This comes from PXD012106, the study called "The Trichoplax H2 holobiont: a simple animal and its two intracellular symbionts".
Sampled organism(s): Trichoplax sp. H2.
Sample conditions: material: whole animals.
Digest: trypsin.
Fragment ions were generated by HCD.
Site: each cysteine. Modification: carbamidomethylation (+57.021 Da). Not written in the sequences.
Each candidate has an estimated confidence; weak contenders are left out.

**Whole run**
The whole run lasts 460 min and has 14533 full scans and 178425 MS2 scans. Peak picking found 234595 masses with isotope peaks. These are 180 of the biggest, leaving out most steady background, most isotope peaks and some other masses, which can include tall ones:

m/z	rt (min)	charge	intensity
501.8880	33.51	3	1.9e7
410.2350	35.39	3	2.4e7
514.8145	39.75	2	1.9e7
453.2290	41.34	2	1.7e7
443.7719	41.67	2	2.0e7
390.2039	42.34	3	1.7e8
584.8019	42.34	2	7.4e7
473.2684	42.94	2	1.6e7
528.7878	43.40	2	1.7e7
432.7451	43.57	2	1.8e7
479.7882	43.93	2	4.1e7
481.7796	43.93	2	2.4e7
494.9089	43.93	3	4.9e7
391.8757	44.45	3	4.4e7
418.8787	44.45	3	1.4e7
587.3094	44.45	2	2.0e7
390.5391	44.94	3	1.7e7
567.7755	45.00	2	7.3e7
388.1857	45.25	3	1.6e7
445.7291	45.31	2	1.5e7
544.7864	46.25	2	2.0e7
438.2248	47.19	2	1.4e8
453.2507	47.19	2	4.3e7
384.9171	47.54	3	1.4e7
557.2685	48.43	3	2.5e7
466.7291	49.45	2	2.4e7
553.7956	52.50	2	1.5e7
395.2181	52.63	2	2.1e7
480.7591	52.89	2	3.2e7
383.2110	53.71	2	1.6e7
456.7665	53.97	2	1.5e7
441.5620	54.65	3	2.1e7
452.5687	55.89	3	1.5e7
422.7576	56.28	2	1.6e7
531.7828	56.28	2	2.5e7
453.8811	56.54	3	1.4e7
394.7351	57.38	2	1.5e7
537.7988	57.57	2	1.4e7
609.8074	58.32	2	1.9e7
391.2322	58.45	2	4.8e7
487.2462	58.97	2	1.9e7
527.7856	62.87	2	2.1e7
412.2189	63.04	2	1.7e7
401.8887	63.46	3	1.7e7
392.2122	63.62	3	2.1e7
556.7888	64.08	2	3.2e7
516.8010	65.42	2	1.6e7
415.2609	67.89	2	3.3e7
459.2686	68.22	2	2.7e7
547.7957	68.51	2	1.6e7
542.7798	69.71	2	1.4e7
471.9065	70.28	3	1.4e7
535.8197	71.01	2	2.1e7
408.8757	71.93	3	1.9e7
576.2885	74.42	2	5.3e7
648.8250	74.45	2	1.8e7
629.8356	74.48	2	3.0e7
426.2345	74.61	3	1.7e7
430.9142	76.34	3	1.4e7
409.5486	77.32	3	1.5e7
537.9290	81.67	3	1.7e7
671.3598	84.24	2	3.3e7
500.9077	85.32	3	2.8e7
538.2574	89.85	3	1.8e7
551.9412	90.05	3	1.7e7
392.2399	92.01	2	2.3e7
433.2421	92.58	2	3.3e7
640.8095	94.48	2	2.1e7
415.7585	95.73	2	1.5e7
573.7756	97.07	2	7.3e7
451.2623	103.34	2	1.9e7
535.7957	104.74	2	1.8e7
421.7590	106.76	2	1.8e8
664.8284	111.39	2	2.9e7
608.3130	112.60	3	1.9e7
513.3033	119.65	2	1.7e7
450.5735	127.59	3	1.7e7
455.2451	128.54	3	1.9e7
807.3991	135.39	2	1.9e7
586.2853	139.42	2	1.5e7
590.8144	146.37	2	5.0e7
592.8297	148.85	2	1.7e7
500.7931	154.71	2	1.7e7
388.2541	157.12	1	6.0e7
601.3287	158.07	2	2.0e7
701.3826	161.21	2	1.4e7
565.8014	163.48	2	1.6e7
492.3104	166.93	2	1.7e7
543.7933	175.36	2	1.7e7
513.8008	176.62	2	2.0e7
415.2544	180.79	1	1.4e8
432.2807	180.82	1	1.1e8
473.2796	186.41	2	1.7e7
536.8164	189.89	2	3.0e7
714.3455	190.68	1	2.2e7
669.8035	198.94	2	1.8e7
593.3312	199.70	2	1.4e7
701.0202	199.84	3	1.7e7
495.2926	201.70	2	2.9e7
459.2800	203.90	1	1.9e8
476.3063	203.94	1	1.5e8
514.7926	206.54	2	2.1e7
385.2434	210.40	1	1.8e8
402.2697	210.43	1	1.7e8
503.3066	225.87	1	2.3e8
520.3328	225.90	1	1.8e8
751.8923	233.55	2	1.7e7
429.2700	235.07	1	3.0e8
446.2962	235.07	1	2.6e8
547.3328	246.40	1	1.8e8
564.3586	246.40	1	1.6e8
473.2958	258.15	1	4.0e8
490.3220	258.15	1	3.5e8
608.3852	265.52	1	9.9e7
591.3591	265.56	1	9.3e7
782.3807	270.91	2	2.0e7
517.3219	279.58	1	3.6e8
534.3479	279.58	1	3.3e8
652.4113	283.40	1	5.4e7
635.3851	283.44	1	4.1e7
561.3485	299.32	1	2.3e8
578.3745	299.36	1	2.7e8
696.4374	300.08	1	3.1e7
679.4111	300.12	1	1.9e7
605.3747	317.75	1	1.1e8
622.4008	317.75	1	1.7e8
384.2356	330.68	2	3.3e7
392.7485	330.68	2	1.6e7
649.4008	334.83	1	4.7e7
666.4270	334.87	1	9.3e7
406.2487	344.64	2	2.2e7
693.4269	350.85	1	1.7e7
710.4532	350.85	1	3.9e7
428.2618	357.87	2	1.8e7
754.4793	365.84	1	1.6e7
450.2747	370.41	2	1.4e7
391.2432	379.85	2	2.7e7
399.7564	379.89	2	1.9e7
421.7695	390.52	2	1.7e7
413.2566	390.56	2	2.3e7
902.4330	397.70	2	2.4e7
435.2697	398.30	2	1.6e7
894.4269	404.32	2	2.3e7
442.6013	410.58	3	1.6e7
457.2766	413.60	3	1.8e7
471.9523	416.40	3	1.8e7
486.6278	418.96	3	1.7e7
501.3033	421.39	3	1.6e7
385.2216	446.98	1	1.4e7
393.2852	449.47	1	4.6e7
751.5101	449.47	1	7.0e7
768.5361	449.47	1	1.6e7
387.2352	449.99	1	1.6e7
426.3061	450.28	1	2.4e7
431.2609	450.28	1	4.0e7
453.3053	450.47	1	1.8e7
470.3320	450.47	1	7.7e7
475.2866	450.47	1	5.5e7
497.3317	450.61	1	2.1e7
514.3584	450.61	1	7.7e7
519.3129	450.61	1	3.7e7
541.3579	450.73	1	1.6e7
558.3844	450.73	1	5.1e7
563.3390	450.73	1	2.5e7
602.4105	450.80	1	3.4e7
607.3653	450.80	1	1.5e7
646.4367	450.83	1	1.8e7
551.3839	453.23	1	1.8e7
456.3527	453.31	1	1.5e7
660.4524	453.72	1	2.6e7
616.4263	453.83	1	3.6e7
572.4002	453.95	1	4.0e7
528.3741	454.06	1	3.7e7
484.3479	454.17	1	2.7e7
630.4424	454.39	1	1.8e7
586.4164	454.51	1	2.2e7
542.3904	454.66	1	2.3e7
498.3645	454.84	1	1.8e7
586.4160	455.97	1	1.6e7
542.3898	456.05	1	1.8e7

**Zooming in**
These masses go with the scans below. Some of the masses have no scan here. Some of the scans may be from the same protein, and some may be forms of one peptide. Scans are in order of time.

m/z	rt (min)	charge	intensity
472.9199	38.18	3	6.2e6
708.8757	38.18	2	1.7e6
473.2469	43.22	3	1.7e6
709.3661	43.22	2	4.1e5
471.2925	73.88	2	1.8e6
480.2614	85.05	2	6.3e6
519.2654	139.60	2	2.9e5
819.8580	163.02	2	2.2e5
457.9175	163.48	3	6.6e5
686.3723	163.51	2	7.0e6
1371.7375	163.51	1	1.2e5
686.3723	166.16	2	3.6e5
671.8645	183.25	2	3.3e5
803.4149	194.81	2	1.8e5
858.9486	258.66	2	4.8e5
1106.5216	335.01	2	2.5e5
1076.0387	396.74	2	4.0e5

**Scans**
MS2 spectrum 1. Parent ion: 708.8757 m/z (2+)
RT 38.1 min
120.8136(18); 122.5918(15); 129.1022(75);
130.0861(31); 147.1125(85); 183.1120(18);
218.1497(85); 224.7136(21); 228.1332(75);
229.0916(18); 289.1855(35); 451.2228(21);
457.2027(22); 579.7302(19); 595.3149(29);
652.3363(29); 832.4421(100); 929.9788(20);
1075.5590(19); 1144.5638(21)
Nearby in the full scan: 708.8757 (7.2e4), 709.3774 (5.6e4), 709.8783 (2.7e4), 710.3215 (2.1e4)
Best match: LNNDKGSTAVQAAK
Posterior probability: 0.99
From: Phosphate carrier protein, mitochondrial (TRIADDRAFT_63189, B3RI93, Trichoplax adhaerens)
Explained peaks: y(1) at 147.11, y(2) at 218.15, y(3) at 289.19, y(9) at 832.44, y(11) at 1075.56, y(12)(2+) at 595.31, y(13)(2+) at 652.34, b(2) at 228.13, b(4) at 457.20, b(9)(2+) at 451.22, y(1)-18 at 129.10, y(1)-17 at 130.09, int(NN) at 229.09

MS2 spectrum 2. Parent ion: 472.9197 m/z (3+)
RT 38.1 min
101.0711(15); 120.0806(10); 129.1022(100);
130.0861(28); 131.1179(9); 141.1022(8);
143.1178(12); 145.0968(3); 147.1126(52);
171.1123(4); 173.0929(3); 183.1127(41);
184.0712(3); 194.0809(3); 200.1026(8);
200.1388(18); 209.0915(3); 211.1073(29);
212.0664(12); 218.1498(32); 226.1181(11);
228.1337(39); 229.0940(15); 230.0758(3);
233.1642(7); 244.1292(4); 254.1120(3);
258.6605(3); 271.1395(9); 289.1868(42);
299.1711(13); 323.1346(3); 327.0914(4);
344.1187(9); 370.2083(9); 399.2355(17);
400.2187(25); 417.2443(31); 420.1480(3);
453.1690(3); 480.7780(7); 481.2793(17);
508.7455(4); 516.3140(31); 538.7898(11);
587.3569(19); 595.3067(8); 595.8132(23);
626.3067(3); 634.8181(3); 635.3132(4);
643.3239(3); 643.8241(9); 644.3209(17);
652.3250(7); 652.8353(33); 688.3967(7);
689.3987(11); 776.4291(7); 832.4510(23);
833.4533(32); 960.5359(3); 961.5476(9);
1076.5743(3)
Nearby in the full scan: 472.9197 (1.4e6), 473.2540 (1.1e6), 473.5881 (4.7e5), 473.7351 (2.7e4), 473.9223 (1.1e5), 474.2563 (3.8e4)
The same neutral mass as scan 1, at another charge and at about the same time. The peaks in common include scan 1's b(2), y(1), y(2), y(3), y(9) and y(12)(2+).
Best match: LNNDKGSTAVQAAK
Posterior probability: 0.99
From: Phosphate carrier protein, mitochondrial (TRIADDRAFT_63189, B3RI93, Trichoplax adhaerens)
Explained peaks: y(1) at 147.11, y(2) at 218.15, y(3) at 289.19, y(3)(2+) at 145.10, y(4) at 417.24, y(5) at 516.31, y(5)(2+) at 258.66, y(6) at 587.36, y(7) at 688.40, y(9) at 832.45, y(10) at 960.54, y(10)(2+) at 480.78, y(12)(2+) at 595.31, b(2) at 228.13, y(1)-18 at 129.10, y(1)-17 at 130.09, y(4)-18 at 399.24, y(4)-17 at 400.22, y(13)-18(2+) at 643.32, y(13)-17(2+) at 643.82, b(2)-17 at 211.11, a(2) at 200.14, int(AV-28) at 143.12, int(AV) at 171.11, int(TA) at 173.09, int(QA) at 200.10, int(NN) at 229.09, int(ND) at 230.08, int(DK) at 244.13, int(QAA) at 271.14, int(AVQ) at 299.17, int(NND) at 344.12, int(AVQA) at 370.21, imm(Q) at 101.07

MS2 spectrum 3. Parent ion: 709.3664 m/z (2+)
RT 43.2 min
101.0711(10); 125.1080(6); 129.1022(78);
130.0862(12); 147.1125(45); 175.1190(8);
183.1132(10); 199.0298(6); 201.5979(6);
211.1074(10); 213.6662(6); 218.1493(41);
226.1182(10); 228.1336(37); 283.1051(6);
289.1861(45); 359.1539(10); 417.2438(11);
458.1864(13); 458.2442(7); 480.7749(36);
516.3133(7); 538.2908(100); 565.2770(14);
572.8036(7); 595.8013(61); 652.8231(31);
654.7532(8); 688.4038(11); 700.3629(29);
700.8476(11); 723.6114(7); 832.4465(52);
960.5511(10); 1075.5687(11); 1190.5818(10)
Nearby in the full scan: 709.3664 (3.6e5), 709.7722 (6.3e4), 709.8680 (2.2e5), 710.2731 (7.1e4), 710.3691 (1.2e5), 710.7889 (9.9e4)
Relative to scan 2, the neutral mass is about 0.98 Da heavier. The peaks in common include that scan's y(2), y(3), y(4), y(5), y(7), y(9), y(10) and y(10)(2+). Shifted by that mass, divided by the ion's charge: scan 2's y(12)(2+) to 595.80.
Best match: LNN[+0.9840]DKGSTAVQAAK
Posterior probability: 0.99
From: Phosphate carrier protein, mitochondrial (TRIADDRAFT_63189, B3RI93, Trichoplax adhaerens)
Explained peaks: y(1) at 147.11, y(2) at 218.15, y(3) at 289.19, y(4) at 417.24, y(5) at 516.31, y(7) at 688.40, y(9) at 832.45, y(10) at 960.55, y(10)(2+) at 480.77, y(11) at 1075.57, y(11)(2+) at 538.29, y(12)(2+) at 595.80, y(13)(2+) at 652.82, b(2) at 228.13, b(4) at 458.19, b(11)(2+) at 565.28, y(1)-18 at 129.10, y(1)-17 at 130.09, b(2)-17 at 211.11, parent-18(2+) at 700.36, parent-17(2+) at 700.85, int(N[+0.9840]DK) at 359.15, imm(Q) at 101.07

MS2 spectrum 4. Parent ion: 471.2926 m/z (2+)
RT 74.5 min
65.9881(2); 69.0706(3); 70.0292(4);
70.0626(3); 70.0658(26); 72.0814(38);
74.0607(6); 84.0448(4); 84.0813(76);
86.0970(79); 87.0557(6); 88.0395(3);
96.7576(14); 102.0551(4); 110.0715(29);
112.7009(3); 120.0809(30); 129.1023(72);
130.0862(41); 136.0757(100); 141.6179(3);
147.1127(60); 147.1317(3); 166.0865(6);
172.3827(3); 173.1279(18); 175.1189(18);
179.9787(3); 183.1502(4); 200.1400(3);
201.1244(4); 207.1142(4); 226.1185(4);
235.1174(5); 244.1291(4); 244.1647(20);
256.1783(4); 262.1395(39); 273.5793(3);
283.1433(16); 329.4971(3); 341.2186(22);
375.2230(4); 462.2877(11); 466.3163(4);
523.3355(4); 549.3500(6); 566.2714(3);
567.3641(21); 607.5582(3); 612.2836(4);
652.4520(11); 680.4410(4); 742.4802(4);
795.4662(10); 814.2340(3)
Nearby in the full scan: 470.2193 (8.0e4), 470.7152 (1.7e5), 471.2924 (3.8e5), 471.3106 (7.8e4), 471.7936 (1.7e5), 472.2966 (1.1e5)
Best match: RVPLTIDK
Posterior probability: 0.95
From: Proteasome subunit beta (TRIADDRAFT_20878, B3RNH6, Trichoplax adhaerens)
Explained peaks: y(1) at 147.11, y(2) at 262.14, y(3) at 375.22, b(2) at 256.18, b(4) at 466.32, b(5) at 567.36, b(6) at 680.44, b(7) at 795.47, y(1)-18 at 129.10, y(1)-17 at 130.09, y(2)-18 at 244.13, b(5)-18 at 549.35, a(6) at 652.45, parent-18(2+) at 462.29, imm(P) at 70.07, imm(V) at 72.08, imm(T) at 74.06, imm(K-17) at 84.08, imm(L/I) at 86.10, imm(D) at 88.04

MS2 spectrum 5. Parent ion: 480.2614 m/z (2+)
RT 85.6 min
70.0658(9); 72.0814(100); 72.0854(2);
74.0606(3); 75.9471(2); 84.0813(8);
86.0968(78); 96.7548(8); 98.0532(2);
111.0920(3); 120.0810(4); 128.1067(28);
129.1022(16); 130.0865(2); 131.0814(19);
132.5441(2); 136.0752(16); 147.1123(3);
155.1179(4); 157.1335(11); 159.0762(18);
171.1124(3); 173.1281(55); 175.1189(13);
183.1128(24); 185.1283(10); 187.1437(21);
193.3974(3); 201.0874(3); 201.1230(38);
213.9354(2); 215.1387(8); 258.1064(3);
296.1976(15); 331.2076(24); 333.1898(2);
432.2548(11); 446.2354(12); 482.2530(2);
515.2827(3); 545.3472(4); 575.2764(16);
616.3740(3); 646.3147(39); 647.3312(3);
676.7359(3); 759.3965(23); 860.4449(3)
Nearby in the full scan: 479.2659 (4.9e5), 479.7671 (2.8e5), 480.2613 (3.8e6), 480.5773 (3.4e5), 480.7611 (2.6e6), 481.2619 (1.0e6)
Best match: VTLAEDGVR
Posterior probability: 0.99
From: Phosphate carrier protein, mitochondrial (TRIADDRAFT_63189, B3RI93, Trichoplax adhaerens)
Explained peaks: y(1) at 175.12, y(3) at 331.21, y(4) at 446.24, y(5) at 575.28, y(6) at 646.31, y(7) at 759.40, y(8) at 860.44, b(2) at 201.12, b(2)-18 at 183.11, b(3)-18 at 296.20, a(2) at 173.13, int(LA-28) at 157.13, int(LA) at 185.13, int(TL-28) at 187.14, int(AE) at 201.09, int(TL) at 215.14, imm(V) at 72.08, imm(T) at 74.06, imm(L/I) at 86.10

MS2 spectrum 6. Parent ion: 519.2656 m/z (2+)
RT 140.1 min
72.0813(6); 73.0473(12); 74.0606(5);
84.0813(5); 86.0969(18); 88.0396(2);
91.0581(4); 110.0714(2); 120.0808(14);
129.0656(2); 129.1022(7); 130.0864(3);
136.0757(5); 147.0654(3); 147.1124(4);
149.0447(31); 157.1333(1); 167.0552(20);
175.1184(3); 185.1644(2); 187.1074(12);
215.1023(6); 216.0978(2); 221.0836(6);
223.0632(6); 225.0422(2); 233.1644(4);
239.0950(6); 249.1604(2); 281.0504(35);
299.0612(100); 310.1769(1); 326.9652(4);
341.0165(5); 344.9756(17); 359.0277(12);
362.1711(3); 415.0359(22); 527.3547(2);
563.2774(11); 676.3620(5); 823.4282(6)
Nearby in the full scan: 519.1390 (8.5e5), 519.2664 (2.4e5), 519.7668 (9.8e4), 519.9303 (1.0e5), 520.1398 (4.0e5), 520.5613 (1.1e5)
Best match: DVFISATER
Posterior probability: 0.99
From: Proteasome subunit beta (TRIADDRAFT_20878, B3RNH6, Trichoplax adhaerens)
Explained peaks: y(1) at 175.12, y(5) at 563.28, y(6) at 676.36, y(7) at 823.43, b(2) at 215.10, b(3) at 362.17, a(1) at 88.04, a(2) at 187.11, imm(V) at 72.08, imm(T) at 74.06, imm(L/I) at 86.10, imm(F) at 120.08

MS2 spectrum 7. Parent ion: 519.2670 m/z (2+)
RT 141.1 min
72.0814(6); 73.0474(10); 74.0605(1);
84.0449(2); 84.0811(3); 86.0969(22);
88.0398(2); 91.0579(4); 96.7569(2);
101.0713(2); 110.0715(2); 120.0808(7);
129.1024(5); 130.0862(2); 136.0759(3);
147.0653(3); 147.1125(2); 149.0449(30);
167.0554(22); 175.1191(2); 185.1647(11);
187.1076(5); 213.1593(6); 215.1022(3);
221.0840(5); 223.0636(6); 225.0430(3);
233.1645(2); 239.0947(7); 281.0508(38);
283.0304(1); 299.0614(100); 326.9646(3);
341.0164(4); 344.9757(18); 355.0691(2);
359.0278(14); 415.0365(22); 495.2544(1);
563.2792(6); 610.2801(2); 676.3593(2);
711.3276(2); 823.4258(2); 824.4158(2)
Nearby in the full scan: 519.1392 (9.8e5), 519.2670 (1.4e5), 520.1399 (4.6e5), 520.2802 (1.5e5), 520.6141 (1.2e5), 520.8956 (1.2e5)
Same precursor as scan 6. Recurring here: scan 6's b(2), y(1), y(5), y(6) and y(7).
Best match: DVFISATER
Posterior probability: 0.90
From: Proteasome subunit beta (TRIADDRAFT_20878, B3RNH6, Trichoplax adhaerens)
Explained peaks: y(1) at 175.12, y(5) at 563.28, y(6) at 676.36, y(7) at 823.43, b(2) at 215.10, a(1) at 88.04, a(2) at 187.11, imm(V) at 72.08, imm(T) at 74.06, imm(E-18) at 84.04, imm(L/I) at 86.10, imm(F) at 120.08

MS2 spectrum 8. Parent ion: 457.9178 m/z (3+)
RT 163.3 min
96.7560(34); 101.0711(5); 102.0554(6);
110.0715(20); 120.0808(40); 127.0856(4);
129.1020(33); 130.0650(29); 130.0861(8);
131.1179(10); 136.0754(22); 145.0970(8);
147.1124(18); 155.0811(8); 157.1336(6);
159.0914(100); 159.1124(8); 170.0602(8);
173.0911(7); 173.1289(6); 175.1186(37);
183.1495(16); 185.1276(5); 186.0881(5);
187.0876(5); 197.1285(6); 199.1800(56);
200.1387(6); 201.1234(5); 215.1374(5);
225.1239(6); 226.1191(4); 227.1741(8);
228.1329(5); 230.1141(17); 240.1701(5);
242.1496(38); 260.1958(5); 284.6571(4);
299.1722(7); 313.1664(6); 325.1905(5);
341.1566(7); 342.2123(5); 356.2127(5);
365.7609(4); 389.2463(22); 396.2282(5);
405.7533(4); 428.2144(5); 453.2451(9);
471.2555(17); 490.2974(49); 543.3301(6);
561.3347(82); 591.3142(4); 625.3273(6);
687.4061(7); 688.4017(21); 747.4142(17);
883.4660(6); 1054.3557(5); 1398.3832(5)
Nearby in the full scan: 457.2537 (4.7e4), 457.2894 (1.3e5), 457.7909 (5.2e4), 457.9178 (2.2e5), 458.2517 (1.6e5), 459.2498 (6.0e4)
Best match: IQTQPGWATTLR
Posterior probability: 0.99
From: Phosphate carrier protein, mitochondrial (TRIADDRAFT_63189, B3RI93, Trichoplax adhaerens)
Explained peaks: y(1) at 175.12, y(3) at 389.25, y(4) at 490.30, y(5) at 561.33, y(6) at 747.41, b(2) at 242.15, b(4) at 471.26, b(6) at 625.33, b(2)-17 at 225.12, b(3)-18 at 325.19, b(4)-18 at 453.25, int(PG-28) at 127.09, int(AT-28) at 145.10, int(PG) at 155.08, int(AT) at 173.09, int(TL-18) at 197.13, int(TL) at 215.14, int(QP) at 226.12, int(QT) at 230.11, imm(Q) at 101.07, imm(W) at 159.09

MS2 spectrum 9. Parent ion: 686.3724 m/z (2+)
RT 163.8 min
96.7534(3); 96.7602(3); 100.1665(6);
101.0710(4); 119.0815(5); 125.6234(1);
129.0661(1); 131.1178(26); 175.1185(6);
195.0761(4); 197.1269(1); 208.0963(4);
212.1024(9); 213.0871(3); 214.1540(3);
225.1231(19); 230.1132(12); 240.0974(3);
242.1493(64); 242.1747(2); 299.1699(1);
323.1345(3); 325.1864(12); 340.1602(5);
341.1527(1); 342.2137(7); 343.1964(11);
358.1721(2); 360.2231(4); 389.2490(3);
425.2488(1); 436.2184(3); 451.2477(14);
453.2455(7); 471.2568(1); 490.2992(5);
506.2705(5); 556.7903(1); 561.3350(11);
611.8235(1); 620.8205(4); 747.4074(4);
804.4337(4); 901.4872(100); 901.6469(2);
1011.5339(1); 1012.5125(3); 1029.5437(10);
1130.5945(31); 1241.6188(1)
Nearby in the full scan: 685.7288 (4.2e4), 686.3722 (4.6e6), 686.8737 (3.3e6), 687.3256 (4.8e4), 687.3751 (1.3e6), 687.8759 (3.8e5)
Same neutral mass as scan 8, at another charge. Recurring here: scan 8's b(2), b(4), y(1), y(3), y(4), y(5) and y(6).
Best match: IQTQPGWATTLR
Posterior probability: 0.99
From: Phosphate carrier protein, mitochondrial (TRIADDRAFT_63189, B3RI93, Trichoplax adhaerens)
Explained peaks: y(1) at 175.12, y(3) at 389.25, y(4) at 490.30, y(5) at 561.34, y(6) at 747.41, y(7) at 804.43, y(8) at 901.49, y(8)(2+) at 451.25, y(9) at 1029.54, y(10) at 1130.59, b(2) at 242.15, b(3) at 343.20, b(4) at 471.26, y(9)-18 at 1011.53, y(9)-17 at 1012.51, y(9)-18(2+) at 506.27, y(10)-18(2+) at 556.79, y(11)-17 at 1241.62, y(11)-18(2+) at 620.82, b(2)-17 at 225.12, b(3)-18 at 325.19, b(4)-18 at 453.25, a(2) at 214.15, int(QT-18) at 212.10, int(QT) at 230.11, int(QTQ-18) at 340.16, int(QTQ) at 358.17, imm(Q) at 101.07

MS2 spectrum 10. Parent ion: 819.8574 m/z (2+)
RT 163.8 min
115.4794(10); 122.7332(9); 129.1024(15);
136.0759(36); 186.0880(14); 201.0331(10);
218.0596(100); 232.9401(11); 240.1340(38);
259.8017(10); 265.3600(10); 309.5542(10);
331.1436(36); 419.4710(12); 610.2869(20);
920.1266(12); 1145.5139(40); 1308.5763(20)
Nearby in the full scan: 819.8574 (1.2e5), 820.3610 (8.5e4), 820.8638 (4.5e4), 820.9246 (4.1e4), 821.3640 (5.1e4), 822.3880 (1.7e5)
Best match: GCIYSYDAVGNYEK
Posterior probability: 0.90
From: Proteasome subunit beta (TRIADDRAFT_20878, B3RNH6, Trichoplax adhaerens)
Explained peaks: y(5) at 610.29, y(10) at 1145.51, y(11) at 1308.58, b(2) at 218.06, b(3) at 331.14, y(1)-18 at 129.10, imm(Y) at 136.08

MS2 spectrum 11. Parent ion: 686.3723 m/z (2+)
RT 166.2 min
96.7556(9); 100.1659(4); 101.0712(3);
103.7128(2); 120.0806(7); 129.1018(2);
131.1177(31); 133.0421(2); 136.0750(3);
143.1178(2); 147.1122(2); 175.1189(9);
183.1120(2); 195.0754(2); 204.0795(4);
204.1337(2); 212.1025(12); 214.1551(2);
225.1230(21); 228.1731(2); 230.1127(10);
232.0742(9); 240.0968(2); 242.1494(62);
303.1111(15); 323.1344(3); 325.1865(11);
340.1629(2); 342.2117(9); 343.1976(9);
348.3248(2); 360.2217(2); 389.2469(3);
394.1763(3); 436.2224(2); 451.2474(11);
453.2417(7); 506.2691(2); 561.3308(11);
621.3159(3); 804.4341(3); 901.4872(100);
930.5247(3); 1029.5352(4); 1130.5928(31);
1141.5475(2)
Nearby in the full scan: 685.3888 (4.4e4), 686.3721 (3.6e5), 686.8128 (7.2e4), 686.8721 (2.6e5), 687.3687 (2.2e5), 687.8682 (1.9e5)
The same precursor as scan 9, but 2 min later. Recurring here: that scan's b(3), y(1), y(3), y(5), y(7), y(8), y(8)(2+) and y(10).
Best match: IQTQPGWATTLR
Posterior probability: 0.99
From: Phosphate carrier protein, mitochondrial (TRIADDRAFT_63189, B3RI93, Trichoplax adhaerens)
Explained peaks: y(1) at 175.12, y(3) at 389.25, y(5) at 561.33, y(7) at 804.43, y(8) at 901.49, y(8)(2+) at 451.25, y(10) at 1130.59, b(2) at 242.15, b(3) at 343.20, y(9)-18(2+) at 506.27, y(11)-17(2+) at 621.32, b(2)-17 at 225.12, b(3)-18 at 325.19, b(4)-18 at 453.24, a(2) at 214.16, int(QT-18) at 212.10, int(QT) at 230.11, imm(Q) at 101.07

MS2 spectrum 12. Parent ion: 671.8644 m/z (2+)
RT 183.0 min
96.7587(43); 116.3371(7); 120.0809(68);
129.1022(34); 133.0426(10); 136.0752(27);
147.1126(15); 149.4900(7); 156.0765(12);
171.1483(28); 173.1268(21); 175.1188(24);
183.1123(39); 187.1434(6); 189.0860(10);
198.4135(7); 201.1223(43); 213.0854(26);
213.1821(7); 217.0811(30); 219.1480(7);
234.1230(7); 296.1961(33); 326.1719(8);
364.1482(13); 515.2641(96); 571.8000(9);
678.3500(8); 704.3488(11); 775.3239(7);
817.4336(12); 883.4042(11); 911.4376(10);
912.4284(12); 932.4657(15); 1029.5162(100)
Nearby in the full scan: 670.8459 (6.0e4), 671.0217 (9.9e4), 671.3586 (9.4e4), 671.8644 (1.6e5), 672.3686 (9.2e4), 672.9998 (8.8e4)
Best match: VTIPDLTNENVK
Posterior probability: 0.99
From: DNA-directed RNA polymerase II subunit RPB3 (TRIADDRAFT_24132, B3RV95, Trichoplax adhaerens)
Explained peaks: y(1) at 147.11, y(6) at 704.35, y(7) at 817.43, y(8) at 932.47, y(9) at 1029.52, y(9)(2+) at 515.26, y(10)(2+) at 571.80, b(2) at 201.12, y(1)-18 at 129.10, b(2)-18 at 183.11, b(3)-18 at 296.20, a(2) at 173.13, int(PD) at 213.09, int(IPD) at 326.17

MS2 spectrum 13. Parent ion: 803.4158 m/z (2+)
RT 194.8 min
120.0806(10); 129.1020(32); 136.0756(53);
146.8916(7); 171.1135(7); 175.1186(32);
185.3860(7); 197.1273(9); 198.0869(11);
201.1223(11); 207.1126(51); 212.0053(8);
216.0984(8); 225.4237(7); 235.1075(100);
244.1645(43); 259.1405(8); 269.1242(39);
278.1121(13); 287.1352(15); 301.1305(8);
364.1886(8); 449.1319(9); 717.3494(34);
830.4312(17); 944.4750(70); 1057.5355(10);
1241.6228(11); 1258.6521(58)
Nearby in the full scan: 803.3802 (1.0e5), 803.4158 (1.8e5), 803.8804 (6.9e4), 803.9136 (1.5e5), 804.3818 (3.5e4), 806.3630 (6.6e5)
Best match: AYISNLNLENEAVR
Posterior probability: 0.90
From: Peptidase M13 N-terminal domain-containing protein (TRIADDRAFT_26381, B3RZU8, Trichoplax adhaerens)
Explained peaks: y(1) at 175.12, y(6) at 717.35, y(7) at 830.43, y(8) at 944.48, b(2) at 235.11, y(11)-17 at 1241.62, a(2) at 207.11, int(AV) at 171.11, int(IS) at 201.12, int(YIS) at 364.19, imm(Y) at 136.08

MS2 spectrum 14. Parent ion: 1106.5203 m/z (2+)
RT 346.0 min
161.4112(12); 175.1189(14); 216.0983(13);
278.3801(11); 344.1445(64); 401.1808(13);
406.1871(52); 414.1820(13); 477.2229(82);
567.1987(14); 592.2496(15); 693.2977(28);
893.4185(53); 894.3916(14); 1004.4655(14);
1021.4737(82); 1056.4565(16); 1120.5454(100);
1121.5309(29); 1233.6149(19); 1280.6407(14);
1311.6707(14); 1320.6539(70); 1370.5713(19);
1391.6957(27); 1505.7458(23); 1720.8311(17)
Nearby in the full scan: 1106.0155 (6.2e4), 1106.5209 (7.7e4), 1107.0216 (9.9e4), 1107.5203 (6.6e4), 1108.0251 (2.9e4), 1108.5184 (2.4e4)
Best match: no confident match

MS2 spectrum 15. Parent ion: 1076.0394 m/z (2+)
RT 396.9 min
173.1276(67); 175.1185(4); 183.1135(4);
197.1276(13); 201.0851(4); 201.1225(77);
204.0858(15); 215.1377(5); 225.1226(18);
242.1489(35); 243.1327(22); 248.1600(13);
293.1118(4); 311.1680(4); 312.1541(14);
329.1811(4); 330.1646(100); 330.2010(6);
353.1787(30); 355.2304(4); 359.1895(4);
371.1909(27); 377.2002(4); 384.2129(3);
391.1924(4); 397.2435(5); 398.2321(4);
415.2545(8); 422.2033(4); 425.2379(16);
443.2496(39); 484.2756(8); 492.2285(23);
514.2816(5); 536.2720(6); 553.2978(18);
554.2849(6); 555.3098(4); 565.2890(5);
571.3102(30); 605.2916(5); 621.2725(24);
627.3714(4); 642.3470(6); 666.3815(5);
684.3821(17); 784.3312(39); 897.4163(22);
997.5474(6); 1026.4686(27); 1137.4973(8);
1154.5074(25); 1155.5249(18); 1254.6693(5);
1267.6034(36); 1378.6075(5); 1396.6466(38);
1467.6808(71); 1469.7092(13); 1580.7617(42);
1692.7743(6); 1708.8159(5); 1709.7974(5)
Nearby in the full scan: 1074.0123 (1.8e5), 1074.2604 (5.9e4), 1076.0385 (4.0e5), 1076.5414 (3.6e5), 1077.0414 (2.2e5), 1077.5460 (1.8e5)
Best match: LSELQLHFSHEQSQGALNL
Posterior probability: 0.30
From: DNA-directed RNA polymerase II subunit RPB3 (TRIADDRAFT_24132, B3RV95, Trichoplax adhaerens), if the peptide is right
Explained peaks: y(13) at 1467.68, y(14) at 1580.76, y(15) at 1708.82, b(2) at 201.12, b(3) at 330.16, b(4) at 443.25, b(5) at 571.31, b(6) at 684.38, b(2)-18 at 183.11, b(3)-18 at 312.15, b(4)-18 at 425.24, b(5)-18 at 553.30, b(5)-17 at 554.28, b(6)-18 at 666.38, a(2) at 173.13, a(4) at 415.25, int(EL-28) at 215.14, int(EL-18) at 225.12, int(LQ) at 242.15, int(EL) at 243.13, int(ELQ-18) at 353.18, int(LQL) at 355.23, int(ELQ) at 371.19, int(ELQL) at 484.28

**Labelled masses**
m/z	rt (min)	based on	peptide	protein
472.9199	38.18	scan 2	LNNDKGSTAVQAAK	Phosphate carrier protein, mitochondrial (B3RI93)
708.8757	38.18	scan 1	LNNDKGSTAVQAAK	Phosphate carrier protein, mitochondrial (B3RI93)
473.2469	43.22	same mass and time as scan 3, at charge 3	LNN[+0.9840]DKGSTAVQAAK	Phosphate carrier protein, mitochondrial (B3RI93)
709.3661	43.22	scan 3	LNN[+0.9840]DKGSTAVQAAK	Phosphate carrier protein, mitochondrial (B3RI93)
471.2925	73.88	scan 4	RVPLTIDK	Proteasome subunit beta (B3RNH6)
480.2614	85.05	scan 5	VTLAEDGVR	Phosphate carrier protein, mitochondrial (B3RI93)
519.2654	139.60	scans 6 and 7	DVFISATER	Proteasome subunit beta (B3RNH6)
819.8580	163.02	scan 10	GCIYSYDAVGNYEK	Proteasome subunit beta (B3RNH6)
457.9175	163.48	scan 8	IQTQPGWATTLR	Phosphate carrier protein, mitochondrial (B3RI93)
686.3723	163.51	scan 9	IQTQPGWATTLR	Phosphate carrier protein, mitochondrial (B3RI93)
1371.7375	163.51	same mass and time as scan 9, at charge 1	IQTQPGWATTLR	Phosphate carrier protein, mitochondrial (B3RI93)
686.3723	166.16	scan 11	IQTQPGWATTLR	Phosphate carrier protein, mitochondrial (B3RI93)
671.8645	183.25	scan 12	VTIPDLTNENVK	DNA-directed RNA polymerase II subunit RPB3 (B3RV95)
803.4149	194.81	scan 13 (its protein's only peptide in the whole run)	AYISNLNLENEAVR	Peptidase M13 N-terminal domain-containing protein (B3RZU8) (rests on one peptide)
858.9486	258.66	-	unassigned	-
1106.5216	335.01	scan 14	unassigned	-
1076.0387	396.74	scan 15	LSELQLHFSHEQSQGALNL (only a guess)	DNA-directed RNA polymerase II subunit RPB3 (B3RV95), if the peptide is right

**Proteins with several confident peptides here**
- Scans 1, 2, 3, 5, 8, 9 and 11: 3 peptides of Phosphate carrier protein, mitochondrial (TRIADDRAFT_63189, B3RI93, Trichoplax adhaerens). These scans cover residues 72-80, 153-164 and 254-267 of its 327 residues.
- Scans 4, 6, 7 and 10: 3 peptides of Proteasome subunit beta (TRIADDRAFT_20878, B3RNH6, Trichoplax adhaerens). These scans cover residues 141-154, 185-192 and 199-207 of its 235 residues.